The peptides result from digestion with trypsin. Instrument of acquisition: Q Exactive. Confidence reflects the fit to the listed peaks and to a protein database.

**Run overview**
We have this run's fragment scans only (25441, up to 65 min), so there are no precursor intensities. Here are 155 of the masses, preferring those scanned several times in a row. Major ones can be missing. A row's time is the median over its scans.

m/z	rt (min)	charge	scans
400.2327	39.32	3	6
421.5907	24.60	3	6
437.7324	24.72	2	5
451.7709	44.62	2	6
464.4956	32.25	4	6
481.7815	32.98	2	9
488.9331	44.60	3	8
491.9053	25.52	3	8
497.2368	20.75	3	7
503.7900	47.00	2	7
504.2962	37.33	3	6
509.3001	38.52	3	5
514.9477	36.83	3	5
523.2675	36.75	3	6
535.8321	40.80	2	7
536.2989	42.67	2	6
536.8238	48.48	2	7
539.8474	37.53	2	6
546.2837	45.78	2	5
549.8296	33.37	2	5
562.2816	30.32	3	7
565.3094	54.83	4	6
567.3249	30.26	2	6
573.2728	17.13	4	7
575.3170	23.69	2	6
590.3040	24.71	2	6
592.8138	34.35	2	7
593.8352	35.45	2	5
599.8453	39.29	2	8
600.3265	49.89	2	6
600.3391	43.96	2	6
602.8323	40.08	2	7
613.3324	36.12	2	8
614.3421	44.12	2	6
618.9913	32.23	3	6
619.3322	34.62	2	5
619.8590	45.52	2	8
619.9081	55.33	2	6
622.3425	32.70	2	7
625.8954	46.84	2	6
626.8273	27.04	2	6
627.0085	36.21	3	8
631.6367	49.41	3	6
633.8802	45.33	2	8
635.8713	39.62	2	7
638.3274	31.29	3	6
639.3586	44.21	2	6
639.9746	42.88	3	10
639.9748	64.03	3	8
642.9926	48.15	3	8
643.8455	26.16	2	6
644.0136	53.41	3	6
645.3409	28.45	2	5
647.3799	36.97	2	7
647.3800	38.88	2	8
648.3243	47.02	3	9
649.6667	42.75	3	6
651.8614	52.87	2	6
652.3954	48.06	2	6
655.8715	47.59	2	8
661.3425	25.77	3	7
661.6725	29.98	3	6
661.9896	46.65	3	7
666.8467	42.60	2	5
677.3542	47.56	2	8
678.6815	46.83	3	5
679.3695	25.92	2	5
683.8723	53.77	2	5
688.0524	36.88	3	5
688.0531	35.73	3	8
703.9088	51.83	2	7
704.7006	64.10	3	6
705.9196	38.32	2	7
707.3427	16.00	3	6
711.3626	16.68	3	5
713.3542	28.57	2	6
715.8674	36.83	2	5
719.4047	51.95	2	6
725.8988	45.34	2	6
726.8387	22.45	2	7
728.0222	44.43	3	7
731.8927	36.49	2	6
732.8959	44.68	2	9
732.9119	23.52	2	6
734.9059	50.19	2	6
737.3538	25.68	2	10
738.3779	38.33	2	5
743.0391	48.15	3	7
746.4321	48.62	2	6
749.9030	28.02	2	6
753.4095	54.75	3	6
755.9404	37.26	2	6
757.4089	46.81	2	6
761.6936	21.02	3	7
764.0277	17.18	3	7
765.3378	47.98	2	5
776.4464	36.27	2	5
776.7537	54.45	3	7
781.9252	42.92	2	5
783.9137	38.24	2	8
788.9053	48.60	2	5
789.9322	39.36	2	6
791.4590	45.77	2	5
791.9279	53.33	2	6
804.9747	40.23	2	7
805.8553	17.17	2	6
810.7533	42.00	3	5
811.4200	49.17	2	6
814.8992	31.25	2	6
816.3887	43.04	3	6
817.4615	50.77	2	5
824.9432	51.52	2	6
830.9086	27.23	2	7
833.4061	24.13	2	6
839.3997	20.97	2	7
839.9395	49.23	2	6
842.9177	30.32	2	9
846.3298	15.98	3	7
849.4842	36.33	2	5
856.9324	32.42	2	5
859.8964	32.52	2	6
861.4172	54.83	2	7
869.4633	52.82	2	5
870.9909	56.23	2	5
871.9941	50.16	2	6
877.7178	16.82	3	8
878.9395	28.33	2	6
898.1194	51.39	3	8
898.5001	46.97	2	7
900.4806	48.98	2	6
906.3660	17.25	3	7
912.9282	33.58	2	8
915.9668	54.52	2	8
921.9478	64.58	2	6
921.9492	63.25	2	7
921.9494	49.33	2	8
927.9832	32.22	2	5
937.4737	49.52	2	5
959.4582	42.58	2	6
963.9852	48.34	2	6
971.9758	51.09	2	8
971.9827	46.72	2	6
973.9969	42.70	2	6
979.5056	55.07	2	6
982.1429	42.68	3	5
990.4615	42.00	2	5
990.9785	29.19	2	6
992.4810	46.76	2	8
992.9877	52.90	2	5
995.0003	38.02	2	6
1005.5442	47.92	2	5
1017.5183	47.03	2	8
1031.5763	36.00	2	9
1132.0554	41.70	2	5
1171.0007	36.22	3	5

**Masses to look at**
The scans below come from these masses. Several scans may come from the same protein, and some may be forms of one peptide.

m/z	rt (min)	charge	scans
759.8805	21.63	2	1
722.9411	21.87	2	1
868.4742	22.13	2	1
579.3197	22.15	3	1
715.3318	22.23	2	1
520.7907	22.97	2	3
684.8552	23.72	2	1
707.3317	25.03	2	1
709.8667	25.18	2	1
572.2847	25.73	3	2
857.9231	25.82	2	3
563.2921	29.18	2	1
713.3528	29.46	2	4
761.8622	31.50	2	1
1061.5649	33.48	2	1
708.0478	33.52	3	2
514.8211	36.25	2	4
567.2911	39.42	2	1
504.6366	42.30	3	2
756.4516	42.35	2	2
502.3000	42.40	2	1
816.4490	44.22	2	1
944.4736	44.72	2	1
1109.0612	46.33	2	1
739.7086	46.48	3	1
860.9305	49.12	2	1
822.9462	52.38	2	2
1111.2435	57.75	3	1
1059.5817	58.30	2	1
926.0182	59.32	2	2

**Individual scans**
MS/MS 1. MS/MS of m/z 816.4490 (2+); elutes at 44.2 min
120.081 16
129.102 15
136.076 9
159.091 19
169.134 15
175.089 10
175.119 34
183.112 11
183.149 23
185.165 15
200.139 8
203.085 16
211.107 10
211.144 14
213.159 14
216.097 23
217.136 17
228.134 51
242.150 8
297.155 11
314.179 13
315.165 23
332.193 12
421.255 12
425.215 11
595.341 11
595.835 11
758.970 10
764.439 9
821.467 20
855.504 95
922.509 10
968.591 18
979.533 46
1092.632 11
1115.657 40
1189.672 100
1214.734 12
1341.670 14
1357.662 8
ID: MASQVFIPLTVGGGVR (confidence 90%)
Matched peaks: immonium F = 120.081 | a2 = 175.089 | y1 = 175.119 | b2 = 203.085 | int(SQV-H2O) = 297.155 | y3-NH3 = 314.179 | int(SQV) = 315.165 | y9 = 855.504 | y10 = 968.591 | y11 = 1115.657 | y12 = 1214.734

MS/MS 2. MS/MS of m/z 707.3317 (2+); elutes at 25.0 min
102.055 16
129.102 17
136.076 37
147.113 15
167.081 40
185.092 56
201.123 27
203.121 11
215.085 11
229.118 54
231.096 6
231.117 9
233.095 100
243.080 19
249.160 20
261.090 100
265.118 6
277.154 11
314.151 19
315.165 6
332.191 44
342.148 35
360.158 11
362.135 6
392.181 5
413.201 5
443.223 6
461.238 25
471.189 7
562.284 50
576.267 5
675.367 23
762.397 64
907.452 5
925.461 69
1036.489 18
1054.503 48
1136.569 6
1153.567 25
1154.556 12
ID: EMVEYSLTEGQK (confidence 99%)
Matched peaks: a1 = 102.055 | y1-H2O = 129.102 | immonium Y = 136.076 | y1 = 147.113 | int(SL) = 201.123 | int(MV-CO) = 203.121 | int(VE) = 229.118 | int(TE) = 231.096 | int(MV) = 231.117 | a2 = 233.095 | b2-H2O = 243.080 | b2 = 261.090 | y3-NH3 = 315.165 | y3 = 332.191 | b3-H2O = 342.148 | b3 = 360.158 | int(VEY) = 392.181 | y4-H2O = 443.223 | y4 = 461.238 | b4-H2O = 471.189 | y5 = 562.284 | y6 = 675.367 | y7 = 762.397 | y8-H2O = 907.452 | y8 = 925.461 | y9-H2O = 1036.489 | y9 = 1054.503 | y10 = 1153.567

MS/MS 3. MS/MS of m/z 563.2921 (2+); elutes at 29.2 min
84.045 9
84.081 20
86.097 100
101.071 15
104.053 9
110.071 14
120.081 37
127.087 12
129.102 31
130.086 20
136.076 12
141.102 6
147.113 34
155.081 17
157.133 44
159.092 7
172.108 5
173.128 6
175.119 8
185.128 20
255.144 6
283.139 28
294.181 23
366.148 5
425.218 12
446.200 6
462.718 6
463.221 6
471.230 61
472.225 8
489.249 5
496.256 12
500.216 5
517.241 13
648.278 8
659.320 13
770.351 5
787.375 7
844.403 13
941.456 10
ID: LAPGQYAMFK (confidence 99%)
Matched peaks: immonium Q-NH3 = 84.045 | immonium K-NH3 = 84.081 | immonium L/I = 86.097 | immonium Q = 101.071 | immonium M = 104.053 | immonium F = 120.081 | int(PG-CO) = 127.087 | y1-H2O = 129.102 | y1-NH3 = 130.086 | immonium Y = 136.076 | y1 = 147.113 | int(PG) = 155.081 | a2 = 157.133 | b2 = 185.128 | int(PGQ) = 283.139 | y2 = 294.181 | int(YAM) = 366.148 | y3 = 425.218 | int(PGQY) = 446.200 | y8-NH3^2 = 462.718 | y8-NH3^2 isotope = 463.221 | y8^2 = 471.230 | y4 = 496.256 | int(PGQYA) = 517.241 | int(PGQYAM) = 648.278 | y5 = 659.320 | y6-NH3 = 770.351 | y6 = 787.375 | y7 = 844.403 | y8 = 941.456

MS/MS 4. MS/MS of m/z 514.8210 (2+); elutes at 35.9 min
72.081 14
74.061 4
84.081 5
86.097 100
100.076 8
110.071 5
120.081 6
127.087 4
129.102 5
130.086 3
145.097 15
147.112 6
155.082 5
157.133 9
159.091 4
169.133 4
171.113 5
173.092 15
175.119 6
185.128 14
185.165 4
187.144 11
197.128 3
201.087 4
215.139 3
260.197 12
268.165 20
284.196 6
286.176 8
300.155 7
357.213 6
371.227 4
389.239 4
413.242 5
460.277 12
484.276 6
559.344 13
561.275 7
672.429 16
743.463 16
ID: ATIAIVAELK (confidence 99%)
Matched peaks: immonium V = 72.081 | immonium T = 74.061 | immonium K-NH3 = 84.081 | immonium L/I = 86.097 | y1-H2O = 129.102 | y1-NH3 = 130.086 | a2 = 145.097 | y1 = 147.112 | b2-H2O = 155.082 | int(IA-CO) = 157.133 | int(VA) = 171.113 | b2 = 173.092 | int(IA) = 185.128 | int(TI-CO) = 187.144 | int(TI-H2O) = 197.128 | int(AE) = 201.087 | int(TI) = 215.139 | y2 = 260.197 | b3-H2O = 268.165 | int(AIV) = 284.196 | b3 = 286.176 | int(VAE) = 300.155 | b4 = 357.213 | y3-H2O = 371.227 | y3 = 389.239 | int(IVAE) = 413.242 | y4 = 460.277 | y5 = 559.344 | y6 = 672.429 | y7 = 743.463

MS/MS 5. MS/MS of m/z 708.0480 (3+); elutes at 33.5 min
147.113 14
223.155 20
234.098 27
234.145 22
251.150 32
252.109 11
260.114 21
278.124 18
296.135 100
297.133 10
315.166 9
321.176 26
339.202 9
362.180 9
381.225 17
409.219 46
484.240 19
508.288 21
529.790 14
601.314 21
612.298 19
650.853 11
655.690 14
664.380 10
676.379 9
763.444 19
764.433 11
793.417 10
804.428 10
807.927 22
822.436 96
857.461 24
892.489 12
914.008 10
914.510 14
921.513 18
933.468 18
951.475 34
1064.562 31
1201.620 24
ID: GTHLVSVGAVHLEPLGAYSSK (confidence 99%)
Matched peaks: y1 = 147.113 | int(HL-CO) = 223.155 | y2 = 234.145 | int(HL) = 251.150 | b3-H2O = 278.124 | b3 = 296.135 | int(SVGA) = 315.166 | y3 = 321.176 | int(PLGA) = 339.202 | a4 = 381.225 | b4 = 409.219 | y4 = 484.240 | b5 = 508.288 | b11^2 = 529.790 | y11^2 = 601.314 | y6 = 612.298 | b13^2 = 650.853 | b7-H2O = 676.379 | b9-H2O = 804.428 | y16^2 = 807.927 | y17^2 = 857.461 | y18^2 = 914.008 | y18^2 isotope = 914.510 | b10 = 921.513 | y9-H2O = 933.468 | y9 = 951.475 | y10 = 1064.562 | y11 = 1201.620

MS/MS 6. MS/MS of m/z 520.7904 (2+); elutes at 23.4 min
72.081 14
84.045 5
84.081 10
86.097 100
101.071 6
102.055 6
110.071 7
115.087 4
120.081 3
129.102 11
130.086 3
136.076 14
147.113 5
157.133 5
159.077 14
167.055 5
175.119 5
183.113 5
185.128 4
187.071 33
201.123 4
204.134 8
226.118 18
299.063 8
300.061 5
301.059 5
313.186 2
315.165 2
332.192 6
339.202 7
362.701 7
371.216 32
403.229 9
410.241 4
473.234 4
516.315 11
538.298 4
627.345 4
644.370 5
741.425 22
ID: DALPQLAQGK (confidence 99%)
Matched peaks: immonium Q-NH3 = 84.045 | immonium K-NH3 = 84.081 | immonium L/I = 86.097 | immonium Q = 101.071 | y1-H2O = 129.102 | y1-NH3 = 130.086 | y1 = 147.113 | int(AL-CO) = 157.133 | a2 = 159.077 | int(AL) = 185.128 | b2 = 187.071 | y2 = 204.134 | int(PQ) = 226.118 | int(QLA) = 313.186 | y3-NH3 = 315.165 | y3 = 332.192 | int(LPQ) = 339.202 | y7-NH3^2 = 362.701 | y7^2 = 371.216 | y4 = 403.229 | int(ALPQ) = 410.241 | y5 = 516.315 | int(PQLAQ) = 538.298 | y6-NH3 = 627.345 | y6 = 644.370 | y7 = 741.425

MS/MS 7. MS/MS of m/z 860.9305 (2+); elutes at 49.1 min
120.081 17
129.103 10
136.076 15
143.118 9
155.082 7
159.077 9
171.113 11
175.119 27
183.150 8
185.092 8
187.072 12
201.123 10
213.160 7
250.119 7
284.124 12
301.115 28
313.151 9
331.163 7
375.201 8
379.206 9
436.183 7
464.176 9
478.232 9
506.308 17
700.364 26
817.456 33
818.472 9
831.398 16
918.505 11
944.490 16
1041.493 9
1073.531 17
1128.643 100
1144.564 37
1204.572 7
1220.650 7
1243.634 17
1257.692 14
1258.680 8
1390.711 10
ID: TTQFVAELMPEIADR (confidence 99%)
Matched peaks: immonium F = 120.081 | y1 = 175.119 | b2-H2O = 185.092 | b3-H2O = 313.151 | b3 = 331.163 | int(QFV) = 375.201 | b4 = 478.232 | y6 = 700.364 | y7 = 831.398 | y8 = 944.490 | y9 = 1073.531 | y10 = 1144.564 | y11 = 1243.634 | y12 = 1390.711

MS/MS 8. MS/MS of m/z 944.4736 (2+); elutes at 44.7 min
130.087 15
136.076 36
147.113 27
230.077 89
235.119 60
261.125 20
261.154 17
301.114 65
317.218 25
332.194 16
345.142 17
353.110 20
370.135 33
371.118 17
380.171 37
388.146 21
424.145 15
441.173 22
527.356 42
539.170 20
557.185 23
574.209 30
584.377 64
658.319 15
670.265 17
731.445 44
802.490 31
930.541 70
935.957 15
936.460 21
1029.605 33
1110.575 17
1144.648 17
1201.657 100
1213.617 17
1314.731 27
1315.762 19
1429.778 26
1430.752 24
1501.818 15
ID: DNASADIGDVGAAFGPIAVK (confidence 99%)
Matched peaks: y1-NH3 = 130.087 | y1 = 147.113 | b2 = 230.077 | b3 = 301.114 | y3 = 317.218 | int(ASAD) = 345.142 | b4-H2O = 370.135 | b4-NH3 = 371.118 | b4 = 388.146 | b5-H2O = 441.173 | y5 = 527.356 | b6-NH3 = 557.185 | b6 = 574.209 | y6 = 584.377 | b7-NH3 = 670.265 | y7 = 731.445 | y10 = 930.541 | precursor-NH3^2 = 935.957 | precursor-NH3^2 isotope = 936.460 | y11 = 1029.605 | y13 = 1201.657 | y14 = 1314.731 | y15 = 1429.778

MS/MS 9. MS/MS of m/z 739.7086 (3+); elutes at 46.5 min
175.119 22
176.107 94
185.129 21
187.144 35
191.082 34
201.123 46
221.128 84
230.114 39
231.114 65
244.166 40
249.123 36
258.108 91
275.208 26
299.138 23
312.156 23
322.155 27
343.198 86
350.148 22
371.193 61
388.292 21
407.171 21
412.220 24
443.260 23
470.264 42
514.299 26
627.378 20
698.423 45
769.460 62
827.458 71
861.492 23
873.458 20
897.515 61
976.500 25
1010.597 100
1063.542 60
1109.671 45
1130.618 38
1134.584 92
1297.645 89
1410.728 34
ID: FTESLSAALYASDMQDVLKK (confidence 90%)
Matched peaks: a2 = 221.128 | int(SAA) = 230.114 | b2-H2O = 231.114 | b2 = 249.123 | y2 = 275.208 | int(LSAA) = 343.198 | y3 = 388.292 | y7 = 861.492 | y9 = 1063.542 | y10 = 1134.584 | y11 = 1297.645 | y12 = 1410.728
Likely also present: AADIVLQAAIAAGAPK [z=2] - y2 = 244.166 | b3 = 258.108 | b4 = 371.193 | y5 = 443.260 | b5 = 470.264 | y6 = 514.299 | y7 = 627.378 | y8 = 698.423 | y9 = 769.460 | y10 = 897.515 | y11 = 1010.597 | y12 = 1109.671

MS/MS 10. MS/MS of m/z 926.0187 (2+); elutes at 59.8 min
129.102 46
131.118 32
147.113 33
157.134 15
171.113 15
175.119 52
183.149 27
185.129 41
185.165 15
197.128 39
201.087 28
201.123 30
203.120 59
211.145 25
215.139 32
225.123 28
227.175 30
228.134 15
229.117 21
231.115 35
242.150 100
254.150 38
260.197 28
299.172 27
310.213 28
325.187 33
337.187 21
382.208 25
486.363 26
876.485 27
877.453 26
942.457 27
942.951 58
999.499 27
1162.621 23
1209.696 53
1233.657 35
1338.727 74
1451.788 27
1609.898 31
ID: LQGTIESFDQFVILLK (confidence 99%)
Matched peaks: y1-H2O = 129.102 | y1 = 147.113 | b2-NH3 = 225.123 | b2 = 242.150 | y2 = 260.197 | b3 = 299.172 | b4-H2O = 382.208 | y4 = 486.363 | y10 = 1209.696 | y11 = 1338.727 | y14 = 1609.898

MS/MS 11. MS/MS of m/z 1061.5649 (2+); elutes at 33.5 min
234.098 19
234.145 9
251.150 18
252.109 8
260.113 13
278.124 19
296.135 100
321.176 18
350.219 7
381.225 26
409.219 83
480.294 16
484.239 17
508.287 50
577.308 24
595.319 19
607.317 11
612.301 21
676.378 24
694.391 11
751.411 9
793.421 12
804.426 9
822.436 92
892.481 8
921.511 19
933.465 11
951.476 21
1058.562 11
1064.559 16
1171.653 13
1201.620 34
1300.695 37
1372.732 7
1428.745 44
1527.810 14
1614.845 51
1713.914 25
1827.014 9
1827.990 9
The same neutral mass as scan 5, at another charge and at about the same time. The peaks in common include scan 5's b10, y2, y3, y4, y6, y9, y10 and y11.
ID: GTHLVSVGAVHLEPLGAYSSK (confidence 99%)
Matched peaks: y2 = 234.145 | int(HL) = 251.150 | b3-H2O = 278.124 | b3 = 296.135 | y3 = 321.176 | int(HLV) = 350.219 | a4 = 381.225 | b4 = 409.219 | a5 = 480.294 | y4 = 484.239 | b5 = 508.287 | b6-H2O = 577.308 | b6 = 595.319 | y6 = 612.301 | b7-H2O = 676.378 | b7 = 694.391 | b8 = 751.411 | b9-H2O = 804.426 | b9 = 822.436 | b18-H2O^2 = 892.481 | b10 = 921.511 | y9-H2O = 933.465 | y9 = 951.476 | b11 = 1058.562 | y10 = 1064.559 | b12 = 1171.653 | y11 = 1201.620 | b13 = 1300.695 | y14 = 1428.745 | y15 = 1527.810 | y16 = 1614.845 | y17 = 1713.914 | y18 = 1827.014

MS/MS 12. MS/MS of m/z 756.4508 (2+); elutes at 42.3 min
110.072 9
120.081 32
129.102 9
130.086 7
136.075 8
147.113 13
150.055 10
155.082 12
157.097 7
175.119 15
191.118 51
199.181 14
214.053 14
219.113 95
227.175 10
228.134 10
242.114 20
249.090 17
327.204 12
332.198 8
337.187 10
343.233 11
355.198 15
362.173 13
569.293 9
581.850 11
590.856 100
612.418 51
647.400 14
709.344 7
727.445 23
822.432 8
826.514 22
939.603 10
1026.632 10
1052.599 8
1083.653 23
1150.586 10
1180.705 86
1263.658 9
ID: AFLPGSLVDLRPVK (confidence 99%)
Matched peaks: immonium F = 120.081 | y1-H2O = 129.102 | y1-NH3 = 130.086 | y1 = 147.113 | int(PG) = 155.082 | a2 = 191.118 | b2 = 219.113 | int(PGS) = 242.114 | b3 = 332.198 | y3 = 343.233 | int(LPGS) = 355.198 | int(PGSLVD) = 569.293 | y11-H2O^2 = 581.850 | y11^2 = 590.856 | y5 = 612.418 | y12^2 = 647.400 | y6 = 727.445 | y7 = 826.514 | y8 = 939.603 | y9 = 1026.632 | y10 = 1083.653 | y11 = 1180.705

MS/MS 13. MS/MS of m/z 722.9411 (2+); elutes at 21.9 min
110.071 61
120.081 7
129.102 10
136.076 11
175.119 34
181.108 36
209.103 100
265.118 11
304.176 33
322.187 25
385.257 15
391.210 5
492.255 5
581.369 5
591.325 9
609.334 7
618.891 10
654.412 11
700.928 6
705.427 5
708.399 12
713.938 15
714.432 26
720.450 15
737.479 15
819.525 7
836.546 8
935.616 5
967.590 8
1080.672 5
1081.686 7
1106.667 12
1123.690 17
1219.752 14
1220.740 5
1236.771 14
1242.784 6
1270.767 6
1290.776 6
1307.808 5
ID: HAISTVVPVRPIR (confidence 99%)
Matched peaks: immonium H = 110.071 | y1 = 175.119 | a2 = 181.108 | b2 = 209.103 | b3-H2O = 304.176 | b3 = 322.187 | y3 = 385.257 | b4-H2O = 391.210 | b5-H2O = 492.255 | b6-H2O = 591.325 | b6 = 609.334 | y11^2 = 618.891 | y12^2 = 654.412 | b7 = 708.399 | precursor-H2O^2 = 713.938 | precursor-NH3^2 = 714.432 | y6-NH3 = 720.450 | y6 = 737.479 | y7-NH3 = 819.525 | y7 = 836.546 | y8 = 935.616 | y10-NH3 = 1106.667 | y10 = 1123.690 | y11-NH3 = 1219.752 | y11 = 1236.771 | b12 = 1270.767 | y12-NH3 = 1290.776 | y12 = 1307.808

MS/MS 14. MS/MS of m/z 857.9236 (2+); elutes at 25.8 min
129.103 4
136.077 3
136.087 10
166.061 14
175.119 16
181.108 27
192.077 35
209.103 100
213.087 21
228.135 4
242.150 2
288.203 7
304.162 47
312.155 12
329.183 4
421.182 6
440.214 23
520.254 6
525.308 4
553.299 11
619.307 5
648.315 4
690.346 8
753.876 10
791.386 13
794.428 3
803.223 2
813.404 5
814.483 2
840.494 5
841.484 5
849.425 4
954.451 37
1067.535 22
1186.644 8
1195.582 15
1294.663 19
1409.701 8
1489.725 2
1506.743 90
ID: AHPDVQIYTASIDER (confidence 99%)
Matched peaks: immonium Y = 136.077 | y1 = 175.119 | a2 = 181.108 | b2 = 209.103 | int(PD) = 213.087 | int(VQ) = 228.135 | int(QI) = 242.150 | y2 = 304.162 | int(PDV) = 312.155 | b4 = 421.182 | int(PDVQ) = 440.214 | b5 = 520.254 | int(PDVQI) = 553.299 | y5 = 619.307 | b6 = 648.315 | y6 = 690.346 | y13^2 = 753.876 | y7 = 791.386 | y14-H2O^2 = 813.404 | y8 = 954.451 | y9 = 1067.535 | y11 = 1294.663 | y12 = 1409.701 | y13-NH3 = 1489.725 | y13 = 1506.743

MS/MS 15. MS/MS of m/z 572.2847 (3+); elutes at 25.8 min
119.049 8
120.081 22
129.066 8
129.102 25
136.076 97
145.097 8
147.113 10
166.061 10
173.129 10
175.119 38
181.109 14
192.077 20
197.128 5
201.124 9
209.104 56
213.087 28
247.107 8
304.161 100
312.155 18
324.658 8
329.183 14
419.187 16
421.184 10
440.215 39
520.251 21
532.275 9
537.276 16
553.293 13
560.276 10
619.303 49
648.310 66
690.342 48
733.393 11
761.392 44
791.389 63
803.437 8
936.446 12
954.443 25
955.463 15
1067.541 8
Same neutral mass as scan 14, at another charge and at about the same time. Recurring here: scan 14's b6, y1, y2, y5, y6, y7, y8 and y9.
ID: AHPDVQIYTASIDER (confidence 99%)
Matched peaks: immonium Y = 136.076 | int(SI-CO) = 173.129 | y1 = 175.119 | a2 = 181.109 | int(SI) = 201.124 | b2 = 209.104 | int(PD) = 213.087 | y2 = 304.161 | int(PDV) = 312.155 | b6^2 = 324.658 | y3 = 419.187 | b4 = 421.184 | int(PDVQ) = 440.215 | b5 = 520.251 | y4 = 532.275 | y5 = 619.303 | b6 = 648.310 | y6 = 690.342 | b7 = 761.392 | y7 = 791.389 | y8-H2O = 936.446 | y8 = 954.443 | y9 = 1067.541

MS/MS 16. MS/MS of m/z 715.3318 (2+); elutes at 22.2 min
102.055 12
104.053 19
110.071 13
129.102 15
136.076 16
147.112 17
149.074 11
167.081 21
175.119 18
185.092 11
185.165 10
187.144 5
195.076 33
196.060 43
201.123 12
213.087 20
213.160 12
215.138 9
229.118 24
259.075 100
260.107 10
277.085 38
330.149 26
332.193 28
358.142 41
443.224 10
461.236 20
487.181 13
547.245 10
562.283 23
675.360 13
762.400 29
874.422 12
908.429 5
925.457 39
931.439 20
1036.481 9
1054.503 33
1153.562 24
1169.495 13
Against scan 2, the neutral mass is about 16.00 Da heavier. Recurring here: that scan's y3, y4, y5, y6, y7, y8, y9 and y10. Shifted by that mass: scan 2's b2 to 277.085.
ID: EM(ox)VEYSLTEGQK (confidence 99%)
Matched peaks: a1 = 102.055 | immonium M = 104.053 | y1-H2O = 129.102 | immonium Y = 136.076 | y1 = 147.112 | int(LT-CO) = 187.144 | int(SL) = 201.123 | b2-CH4SO = 213.087 | int(LT) = 215.138 | int(VE) = 229.118 | b2-H2O = 259.075 | b2 = 277.085 | y3 = 332.193 | b3-H2O = 358.142 | y4-H2O = 443.224 | y4 = 461.236 | b4-H2O = 487.181 | y5 = 562.283 | y6 = 675.360 | y7 = 762.400 | y8-NH3 = 908.429 | y8 = 925.457 | y9-H2O = 1036.481 | y9 = 1054.503 | y10 = 1153.562

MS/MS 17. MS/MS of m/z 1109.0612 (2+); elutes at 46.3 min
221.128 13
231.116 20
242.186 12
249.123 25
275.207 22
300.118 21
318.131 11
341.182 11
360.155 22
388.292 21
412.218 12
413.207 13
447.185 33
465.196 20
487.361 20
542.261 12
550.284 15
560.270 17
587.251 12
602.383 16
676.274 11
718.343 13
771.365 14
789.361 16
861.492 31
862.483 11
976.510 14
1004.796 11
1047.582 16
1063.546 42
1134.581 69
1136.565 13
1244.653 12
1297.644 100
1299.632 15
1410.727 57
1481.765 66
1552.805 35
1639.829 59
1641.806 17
The same neutral mass as scan 9, at another charge and at about the same time. The peaks in common include scan 9's b2, y2, y3, y7, y9, y10, y11 and y12.
ID: FTESLSAALYASDMQDVLKK (confidence 99%)
Matched peaks: a2 = 221.128 | b2-H2O = 231.116 | int(LK) = 242.186 | b2 = 249.123 | y2 = 275.207 | int(TES-H2O) = 300.118 | int(TES) = 318.131 | b3-H2O = 360.155 | y3 = 388.292 | b4-H2O = 447.185 | b4 = 465.196 | y4 = 487.361 | b5-H2O = 560.270 | y5 = 602.383 | b7-H2O = 718.343 | y7 = 861.492 | y8 = 976.510 | y9 = 1063.546 | y10 = 1134.581 | b11-H2O = 1136.565 | y11 = 1297.644 | y12 = 1410.727 | y13 = 1481.765 | y14 = 1552.805 | y15 = 1639.829

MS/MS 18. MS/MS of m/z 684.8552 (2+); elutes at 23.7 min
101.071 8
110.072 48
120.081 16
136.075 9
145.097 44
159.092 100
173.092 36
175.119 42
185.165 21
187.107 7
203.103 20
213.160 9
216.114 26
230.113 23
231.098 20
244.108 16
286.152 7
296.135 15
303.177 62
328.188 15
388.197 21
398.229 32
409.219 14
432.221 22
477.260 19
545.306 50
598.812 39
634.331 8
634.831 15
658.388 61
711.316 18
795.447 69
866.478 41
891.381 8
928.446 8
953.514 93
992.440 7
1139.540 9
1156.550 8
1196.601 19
ID: TAGWSAHIIEQR (confidence 99%)
Matched peaks: immonium Q = 101.071 | immonium H = 110.072 | a2 = 145.097 | immonium W = 159.092 | b2 = 173.092 | y1 = 175.119 | int(GW-CO) = 216.114 | b3 = 230.113 | int(GW) = 244.108 | y2-NH3 = 286.152 | int(SAH) = 296.135 | y2 = 303.177 | y6^2 = 398.229 | int(SAHI) = 409.219 | y3 = 432.221 | y8^2 = 477.260 | y4 = 545.306 | y10^2 = 598.812 | y11^2 = 634.331 | y5 = 658.388 | b7 = 711.316 | y6 = 795.447 | y7 = 866.478 | y8 = 953.514 | y10 = 1196.601

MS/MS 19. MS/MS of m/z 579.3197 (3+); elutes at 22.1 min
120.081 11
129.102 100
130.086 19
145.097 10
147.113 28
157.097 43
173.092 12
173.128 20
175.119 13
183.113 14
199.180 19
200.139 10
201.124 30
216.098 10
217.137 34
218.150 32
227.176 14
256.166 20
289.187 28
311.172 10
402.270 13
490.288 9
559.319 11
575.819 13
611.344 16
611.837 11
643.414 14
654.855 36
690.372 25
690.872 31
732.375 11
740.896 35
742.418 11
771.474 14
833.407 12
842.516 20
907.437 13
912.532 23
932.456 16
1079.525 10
ID: GVVTASAGNHAQGLALAAK (confidence 99%)
Matched peaks: a2 = 129.102 | y1-NH3 = 130.086 | y3^2 = 145.097 | y1 = 147.113 | b2 = 157.097 | int(TA) = 173.092 | y2-H2O = 200.139 | y2-NH3 = 201.124 | int(SAG) = 216.098 | y2 = 218.150 | b3 = 256.166 | y3 = 289.187 | y4 = 402.270 | y10^2 = 490.288 | y12^2 = 575.819 | y13^2 = 611.344 | y7 = 643.414 | y14^2 = 654.855 | y15^2 = 690.372 | y15^2 isotope = 690.872 | y16^2 = 740.896 | y8 = 771.474 | y9 = 842.516

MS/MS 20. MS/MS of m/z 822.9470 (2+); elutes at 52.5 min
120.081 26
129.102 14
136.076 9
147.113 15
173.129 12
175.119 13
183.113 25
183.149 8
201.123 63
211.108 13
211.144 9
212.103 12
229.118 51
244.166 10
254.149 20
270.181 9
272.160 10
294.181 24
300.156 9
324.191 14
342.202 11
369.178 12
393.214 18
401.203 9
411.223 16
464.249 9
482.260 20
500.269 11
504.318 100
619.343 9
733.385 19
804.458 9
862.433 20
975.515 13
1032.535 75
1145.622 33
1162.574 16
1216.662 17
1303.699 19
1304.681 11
ID: VTLDALDAGAVDFLPK (confidence 99%)
Matched peaks: immonium F = 120.081 | y1-H2O = 129.102 | y1 = 147.113 | a2 = 173.129 | b2-H2O = 183.113 | int(LP-CO) = 183.149 | b2 = 201.123 | int(LP) = 211.144 | int(LD) = 229.118 | y2 = 244.166 | int(LDA) = 300.156 | int(TLDA) = 401.203 | b4-H2O = 411.223 | b5-H2O = 482.260 | b5 = 500.269 | y4 = 504.318 | y5 = 619.343 | y10 = 1032.535 | y11 = 1145.622 | y12 = 1216.662

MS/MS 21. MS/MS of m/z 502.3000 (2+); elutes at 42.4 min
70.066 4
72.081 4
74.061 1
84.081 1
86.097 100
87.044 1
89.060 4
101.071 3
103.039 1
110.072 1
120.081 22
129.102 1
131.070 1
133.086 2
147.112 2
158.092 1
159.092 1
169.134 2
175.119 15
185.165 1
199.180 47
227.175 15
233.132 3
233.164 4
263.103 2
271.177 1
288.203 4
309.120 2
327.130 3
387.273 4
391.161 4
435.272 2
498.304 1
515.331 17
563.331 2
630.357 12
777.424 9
ID: LLFDQVLR (confidence 99%)
Matched peaks: immonium V = 72.081 | immonium L/I = 86.097 | immonium Q = 101.071 | immonium F = 120.081 | y1-NH3 = 158.092 | y1 = 175.119 | a2 = 199.180 | b2 = 227.175 | int(FD) = 263.103 | y2-NH3 = 271.177 | y2 = 288.203 | y3 = 387.273 | int(FDQ) = 391.161 | y4-NH3 = 498.304 | y4 = 515.331 | y5 = 630.357 | y6 = 777.424

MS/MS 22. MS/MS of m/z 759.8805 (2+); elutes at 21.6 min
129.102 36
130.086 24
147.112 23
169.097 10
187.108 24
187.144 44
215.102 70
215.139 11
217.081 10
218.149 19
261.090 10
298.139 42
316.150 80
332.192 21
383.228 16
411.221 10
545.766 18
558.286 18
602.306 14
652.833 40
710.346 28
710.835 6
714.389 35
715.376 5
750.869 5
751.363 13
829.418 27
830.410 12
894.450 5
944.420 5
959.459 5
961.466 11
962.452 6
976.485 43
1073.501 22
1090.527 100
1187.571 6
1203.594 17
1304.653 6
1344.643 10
ID: VDTINFDRPENAK (confidence 99%)
Matched peaks: y1-H2O = 129.102 | y1-NH3 = 130.086 | y1 = 147.112 | a2 = 187.108 | int(TI-CO) = 187.144 | b2 = 215.102 | int(TI) = 215.139 | int(DT) = 217.081 | y2 = 218.149 | b3-H2O = 298.139 | b3 = 316.150 | y3 = 332.192 | b4-H2O = 411.221 | y9^2 = 545.766 | y5 = 558.286 | y10^2 = 602.306 | y11^2 = 652.833 | y12^2 = 710.346 | y6 = 714.389 | precursor-H2O^2 = 750.869 | precursor-NH3^2 = 751.363 | y7 = 829.418 | y8-NH3 = 959.459 | b8 = 961.466 | y8 = 976.485 | y9-NH3 = 1073.501 | y9 = 1090.527 | b10 = 1187.571 | y11 = 1304.653

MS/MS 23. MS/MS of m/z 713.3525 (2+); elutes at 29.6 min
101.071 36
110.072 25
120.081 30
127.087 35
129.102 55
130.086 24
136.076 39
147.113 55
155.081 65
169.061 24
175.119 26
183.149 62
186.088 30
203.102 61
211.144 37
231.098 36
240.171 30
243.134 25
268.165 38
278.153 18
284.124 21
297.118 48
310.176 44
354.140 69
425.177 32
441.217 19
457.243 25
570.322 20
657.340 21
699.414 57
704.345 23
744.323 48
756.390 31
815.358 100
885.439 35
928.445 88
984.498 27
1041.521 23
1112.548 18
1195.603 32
ID: TEGPIIASTDYMK (confidence 99%)
Matched peaks: y1-H2O = 129.102 | y1-NH3 = 130.086 | immonium Y = 136.076 | y1 = 147.113 | a2 = 203.102 | b2 = 231.098 | int(GPI) = 268.165 | y2 = 278.153 | int(EGP) = 284.124 | y3 = 441.217 | precursor-H2O^2 = 704.345 | y6 = 744.323 | y7 = 815.358 | y8 = 928.445 | y9 = 1041.521 | y11 = 1195.603

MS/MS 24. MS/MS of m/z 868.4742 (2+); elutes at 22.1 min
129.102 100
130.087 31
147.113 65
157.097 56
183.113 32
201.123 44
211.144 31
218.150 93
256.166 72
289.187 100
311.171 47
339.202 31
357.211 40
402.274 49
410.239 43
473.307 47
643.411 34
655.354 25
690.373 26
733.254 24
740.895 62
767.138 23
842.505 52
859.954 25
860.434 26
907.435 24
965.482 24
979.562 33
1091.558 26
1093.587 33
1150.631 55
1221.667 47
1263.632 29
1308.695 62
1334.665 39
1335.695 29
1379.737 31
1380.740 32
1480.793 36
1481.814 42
Same neutral mass as scan 19, in a different charge state and at about the same time. Recurring here: scan 19's y1, y2, y3, y4, y7, y9, y15^2 and y16^2.
ID: GVVTASAGNHAQGLALAAK (confidence 99%)
Matched peaks: a2 = 129.102 | y1-NH3 = 130.087 | y1 = 147.113 | b2 = 157.097 | y2-NH3 = 201.123 | y2 = 218.150 | b3 = 256.166 | y3 = 289.187 | b4-H2O = 339.202 | b4 = 357.211 | y4 = 402.274 | b5-H2O = 410.239 | y5 = 473.307 | y7 = 643.411 | y15^2 = 690.373 | y16^2 = 740.895 | y9 = 842.505 | precursor-NH3^2 = 859.954 | b11 = 965.482 | y10 = 979.562 | y12 = 1150.631 | y13 = 1221.667 | b14 = 1263.632 | y14 = 1308.695 | b15 = 1334.665 | y15 = 1379.737 | y15 isotope = 1380.740 | y16 = 1480.793

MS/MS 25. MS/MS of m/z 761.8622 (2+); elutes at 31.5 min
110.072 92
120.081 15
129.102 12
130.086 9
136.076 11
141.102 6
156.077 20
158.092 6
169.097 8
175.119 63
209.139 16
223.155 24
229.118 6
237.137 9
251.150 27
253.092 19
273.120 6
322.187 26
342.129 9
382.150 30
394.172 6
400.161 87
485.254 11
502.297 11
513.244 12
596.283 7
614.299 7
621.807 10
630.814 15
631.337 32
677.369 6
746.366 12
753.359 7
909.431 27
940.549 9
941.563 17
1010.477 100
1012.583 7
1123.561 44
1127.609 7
ID: FDHLTYDEVLDR (confidence 99%)
Matched peaks: immonium H = 110.072 | immonium F = 120.081 | immonium Y = 136.076 | y1-NH3 = 158.092 | y1 = 175.119 | int(HL-CO) = 223.155 | int(EV) = 229.118 | int(HL) = 251.150 | int(DH) = 253.092 | y2-NH3 = 273.120 | b3-H2O = 382.150 | b3 = 400.161 | a4 = 485.254 | y4 = 502.297 | b4 = 513.244 | b5-H2O = 596.283 | y10-H2O^2 = 621.807 | y10^2 = 630.814 | y5 = 631.337 | y6 = 746.366 | y7 = 909.431 | y8 = 1010.477 | y9 = 1123.561

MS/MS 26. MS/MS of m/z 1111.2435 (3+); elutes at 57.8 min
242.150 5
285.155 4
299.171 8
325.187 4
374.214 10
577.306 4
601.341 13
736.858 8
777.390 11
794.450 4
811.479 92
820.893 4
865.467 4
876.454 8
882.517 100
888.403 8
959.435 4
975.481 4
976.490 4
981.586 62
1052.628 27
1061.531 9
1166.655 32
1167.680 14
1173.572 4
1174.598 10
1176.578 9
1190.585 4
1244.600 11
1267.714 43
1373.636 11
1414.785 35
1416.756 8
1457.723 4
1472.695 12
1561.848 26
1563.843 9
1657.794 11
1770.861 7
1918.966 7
ID: GPANQEPGHATLAEVGQLFFTNAVAPINLAQR (confidence 99%)
Matched peaks: int(QL) = 242.150 | int(VGQ) = 285.155 | int(GQL) = 299.171 | int(PIN) = 325.187 | y3 = 374.214 | int(PGHATL) = 577.306 | y5 = 601.341 | b15^2 = 736.858 | y7-NH3 = 794.450 | y7 = 811.479 | b17-NH3^2 = 820.893 | y8 = 882.517 | b9 = 888.403 | b10 = 959.435 | y9 = 981.586 | y10 = 1052.628 | y11 = 1166.655 | b12 = 1173.572 | b13 = 1244.600 | y12 = 1267.714 | b14 = 1373.636 | y13 = 1414.785 | b15 = 1472.695 | y14 = 1561.848 | b17 = 1657.794 | b18 = 1770.861

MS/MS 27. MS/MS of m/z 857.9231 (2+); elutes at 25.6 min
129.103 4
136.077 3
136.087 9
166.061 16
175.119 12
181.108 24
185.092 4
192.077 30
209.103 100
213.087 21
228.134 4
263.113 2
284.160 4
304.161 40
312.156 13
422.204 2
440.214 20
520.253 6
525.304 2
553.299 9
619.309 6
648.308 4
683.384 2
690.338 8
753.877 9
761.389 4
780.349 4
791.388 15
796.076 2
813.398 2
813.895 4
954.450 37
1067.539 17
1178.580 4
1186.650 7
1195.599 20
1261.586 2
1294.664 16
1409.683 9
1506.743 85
Same neutral mass as scan 15, at another charge and at about the same time. The peaks in common include scan 15's b7, y1, y2, y5, y6, y7, y8 and y9.
ID: AHPDVQIYTASIDER (confidence 99%)
Matched peaks: immonium Y = 136.077 | y1 = 175.119 | a2 = 181.108 | int(PD-CO) = 185.092 | b2 = 209.103 | int(PD) = 213.087 | int(VQ) = 228.134 | y2 = 304.161 | int(PDV) = 312.156 | int(PDVQ) = 440.214 | b5 = 520.253 | int(PDVQI) = 553.299 | y5 = 619.309 | b6 = 648.308 | y6 = 690.338 | y13^2 = 753.877 | b7 = 761.389 | y7 = 791.388 | y14-H2O^2 = 813.398 | y14-NH3^2 = 813.895 | y8 = 954.450 | y9 = 1067.539 | y10-NH3 = 1178.580 | y10 = 1195.599 | y11 = 1294.664 | y12 = 1409.683 | y13 = 1506.743

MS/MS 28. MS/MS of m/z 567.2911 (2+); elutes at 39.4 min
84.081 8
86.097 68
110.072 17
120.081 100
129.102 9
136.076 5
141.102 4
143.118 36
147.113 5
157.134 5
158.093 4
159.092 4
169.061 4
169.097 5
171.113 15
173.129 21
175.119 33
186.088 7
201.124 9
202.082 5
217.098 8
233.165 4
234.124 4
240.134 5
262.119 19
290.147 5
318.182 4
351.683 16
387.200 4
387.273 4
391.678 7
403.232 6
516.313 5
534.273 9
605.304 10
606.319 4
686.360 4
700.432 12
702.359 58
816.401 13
ID: GLFNPAMLDR (confidence 99%)
Matched peaks: immonium L/I = 86.097 | immonium F = 120.081 | int(PA-CO) = 141.102 | a2 = 143.118 | y1-NH3 = 158.093 | int(PA) = 169.097 | b2 = 171.113 | y1 = 175.119 | int(FN-CO) = 234.124 | int(FN) = 262.119 | y2 = 290.147 | b3 = 318.182 | y6^2 = 351.683 | y3 = 403.232 | y4 = 534.273 | y5 = 605.304 | y6 = 702.359 | y7 = 816.401

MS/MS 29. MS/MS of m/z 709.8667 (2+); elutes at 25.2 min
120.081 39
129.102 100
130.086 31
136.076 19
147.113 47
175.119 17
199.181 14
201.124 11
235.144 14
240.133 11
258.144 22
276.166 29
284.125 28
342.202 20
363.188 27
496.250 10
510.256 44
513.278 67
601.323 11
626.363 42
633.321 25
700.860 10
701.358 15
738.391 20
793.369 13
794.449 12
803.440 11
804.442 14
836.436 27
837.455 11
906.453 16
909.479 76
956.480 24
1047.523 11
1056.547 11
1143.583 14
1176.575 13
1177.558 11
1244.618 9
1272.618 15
ID: RLAGDLPADFSEK (confidence 99%)
Matched peaks: immonium F = 120.081 | y1-H2O = 129.102 | y1-NH3 = 130.086 | y1 = 147.113 | y2-H2O = 258.144 | int(PAD) = 284.125 | y3 = 363.188 | b5-NH3 = 496.250 | y4 = 510.256 | b5 = 513.278 | b6 = 626.363 | precursor-H2O^2 = 700.860 | precursor-NH3^2 = 701.358 | y7 = 793.369 | b8 = 794.449 | y8 = 906.453 | b9 = 909.479 | b10 = 1056.547 | b11 = 1143.583 | y12-H2O = 1244.618 | b12 = 1272.618

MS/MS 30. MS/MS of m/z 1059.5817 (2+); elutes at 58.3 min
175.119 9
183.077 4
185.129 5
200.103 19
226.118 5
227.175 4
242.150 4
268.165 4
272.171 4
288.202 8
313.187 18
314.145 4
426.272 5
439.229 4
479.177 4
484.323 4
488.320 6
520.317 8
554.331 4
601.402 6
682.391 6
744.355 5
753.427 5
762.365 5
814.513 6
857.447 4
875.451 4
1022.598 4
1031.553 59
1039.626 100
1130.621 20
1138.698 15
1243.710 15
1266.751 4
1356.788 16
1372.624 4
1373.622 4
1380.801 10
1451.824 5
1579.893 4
ID: ALTFDDVLLVPAYSEVLPR (confidence 90%)
Matched peaks: y1 = 175.119 | b2 = 185.129 | b3-H2O = 268.165 | y2 = 272.171 | int(TFDD) = 479.177 | y4 = 484.323 | y6-H2O = 682.391 | b7-H2O = 744.355 | b7 = 762.365 | b8-H2O = 857.447 | b8 = 875.451 | y9 = 1031.553 | y10 = 1130.621 | y11 = 1243.710 | y12 = 1356.788

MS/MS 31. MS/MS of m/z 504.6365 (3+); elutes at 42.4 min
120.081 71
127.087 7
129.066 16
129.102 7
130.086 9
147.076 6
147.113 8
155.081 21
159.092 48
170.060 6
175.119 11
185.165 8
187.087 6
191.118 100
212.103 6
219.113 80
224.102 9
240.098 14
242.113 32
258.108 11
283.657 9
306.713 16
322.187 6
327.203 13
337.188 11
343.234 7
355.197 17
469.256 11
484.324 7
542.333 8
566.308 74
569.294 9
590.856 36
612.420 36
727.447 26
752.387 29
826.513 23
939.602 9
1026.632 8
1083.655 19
The same neutral mass as scan 12, in a different charge state and at about the same time. The peaks in common include scan 12's y3, y5, y6, y7, y8, y9, y10 and y11^2.
ID: AFLPGSLVDLRPVK (confidence 99%)
Matched peaks: immonium F = 120.081 | int(PG-CO) = 127.087 | y1-H2O = 129.102 | y1-NH3 = 130.086 | y1 = 147.113 | int(PG) = 155.081 | a2 = 191.118 | b2 = 219.113 | int(PGS-H2O) = 224.102 | int(PGS) = 242.113 | y5^2 = 306.713 | y3 = 343.234 | int(LPGS) = 355.197 | y10^2 = 542.333 | int(PGSLVD) = 569.294 | y11^2 = 590.856 | y5 = 612.420 | y6 = 727.447 | y7 = 826.513 | y8 = 939.602 | y9 = 1026.632 | y10 = 1083.655

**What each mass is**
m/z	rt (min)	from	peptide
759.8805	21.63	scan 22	VDTINFDRPENAK
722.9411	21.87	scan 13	HAISTVVPVRPIR
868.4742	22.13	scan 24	GVVTASAGNHAQGLALAAK
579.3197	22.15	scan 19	GVVTASAGNHAQGLALAAK
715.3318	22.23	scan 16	EM(ox)VEYSLTEGQK
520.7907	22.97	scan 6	DALPQLAQGK
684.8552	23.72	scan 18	TAGWSAHIIEQR
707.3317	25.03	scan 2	EMVEYSLTEGQK
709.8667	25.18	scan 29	RLAGDLPADFSEK
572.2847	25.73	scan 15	AHPDVQIYTASIDER
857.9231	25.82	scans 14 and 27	AHPDVQIYTASIDER
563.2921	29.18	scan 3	LAPGQYAMFK
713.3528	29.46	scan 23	TEGPIIASTDYMK
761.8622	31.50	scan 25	FDHLTYDEVLDR
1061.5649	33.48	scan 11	GTHLVSVGAVHLEPLGAYSSK
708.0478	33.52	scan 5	GTHLVSVGAVHLEPLGAYSSK
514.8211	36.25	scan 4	ATIAIVAELK
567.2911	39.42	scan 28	GLFNPAMLDR
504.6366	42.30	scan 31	AFLPGSLVDLRPVK
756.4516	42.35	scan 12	AFLPGSLVDLRPVK
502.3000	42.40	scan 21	LLFDQVLR
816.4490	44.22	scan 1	MASQVFIPLTVGGGVR
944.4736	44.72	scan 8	DNASADIGDVGAAFGPIAVK
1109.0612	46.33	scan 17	FTESLSAALYASDMQDVLKK
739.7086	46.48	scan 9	FTESLSAALYASDMQDVLKK
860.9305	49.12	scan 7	TTQFVAELMPEIADR
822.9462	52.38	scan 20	VTLDALDAGAVDFLPK
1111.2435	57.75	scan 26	GPANQEPGHATLAEVGQLFFTNAVAPINLAQR
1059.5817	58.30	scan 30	ALTFDDVLLVPAYSEVLPR
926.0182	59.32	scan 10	LQGTIESFDQFVILLK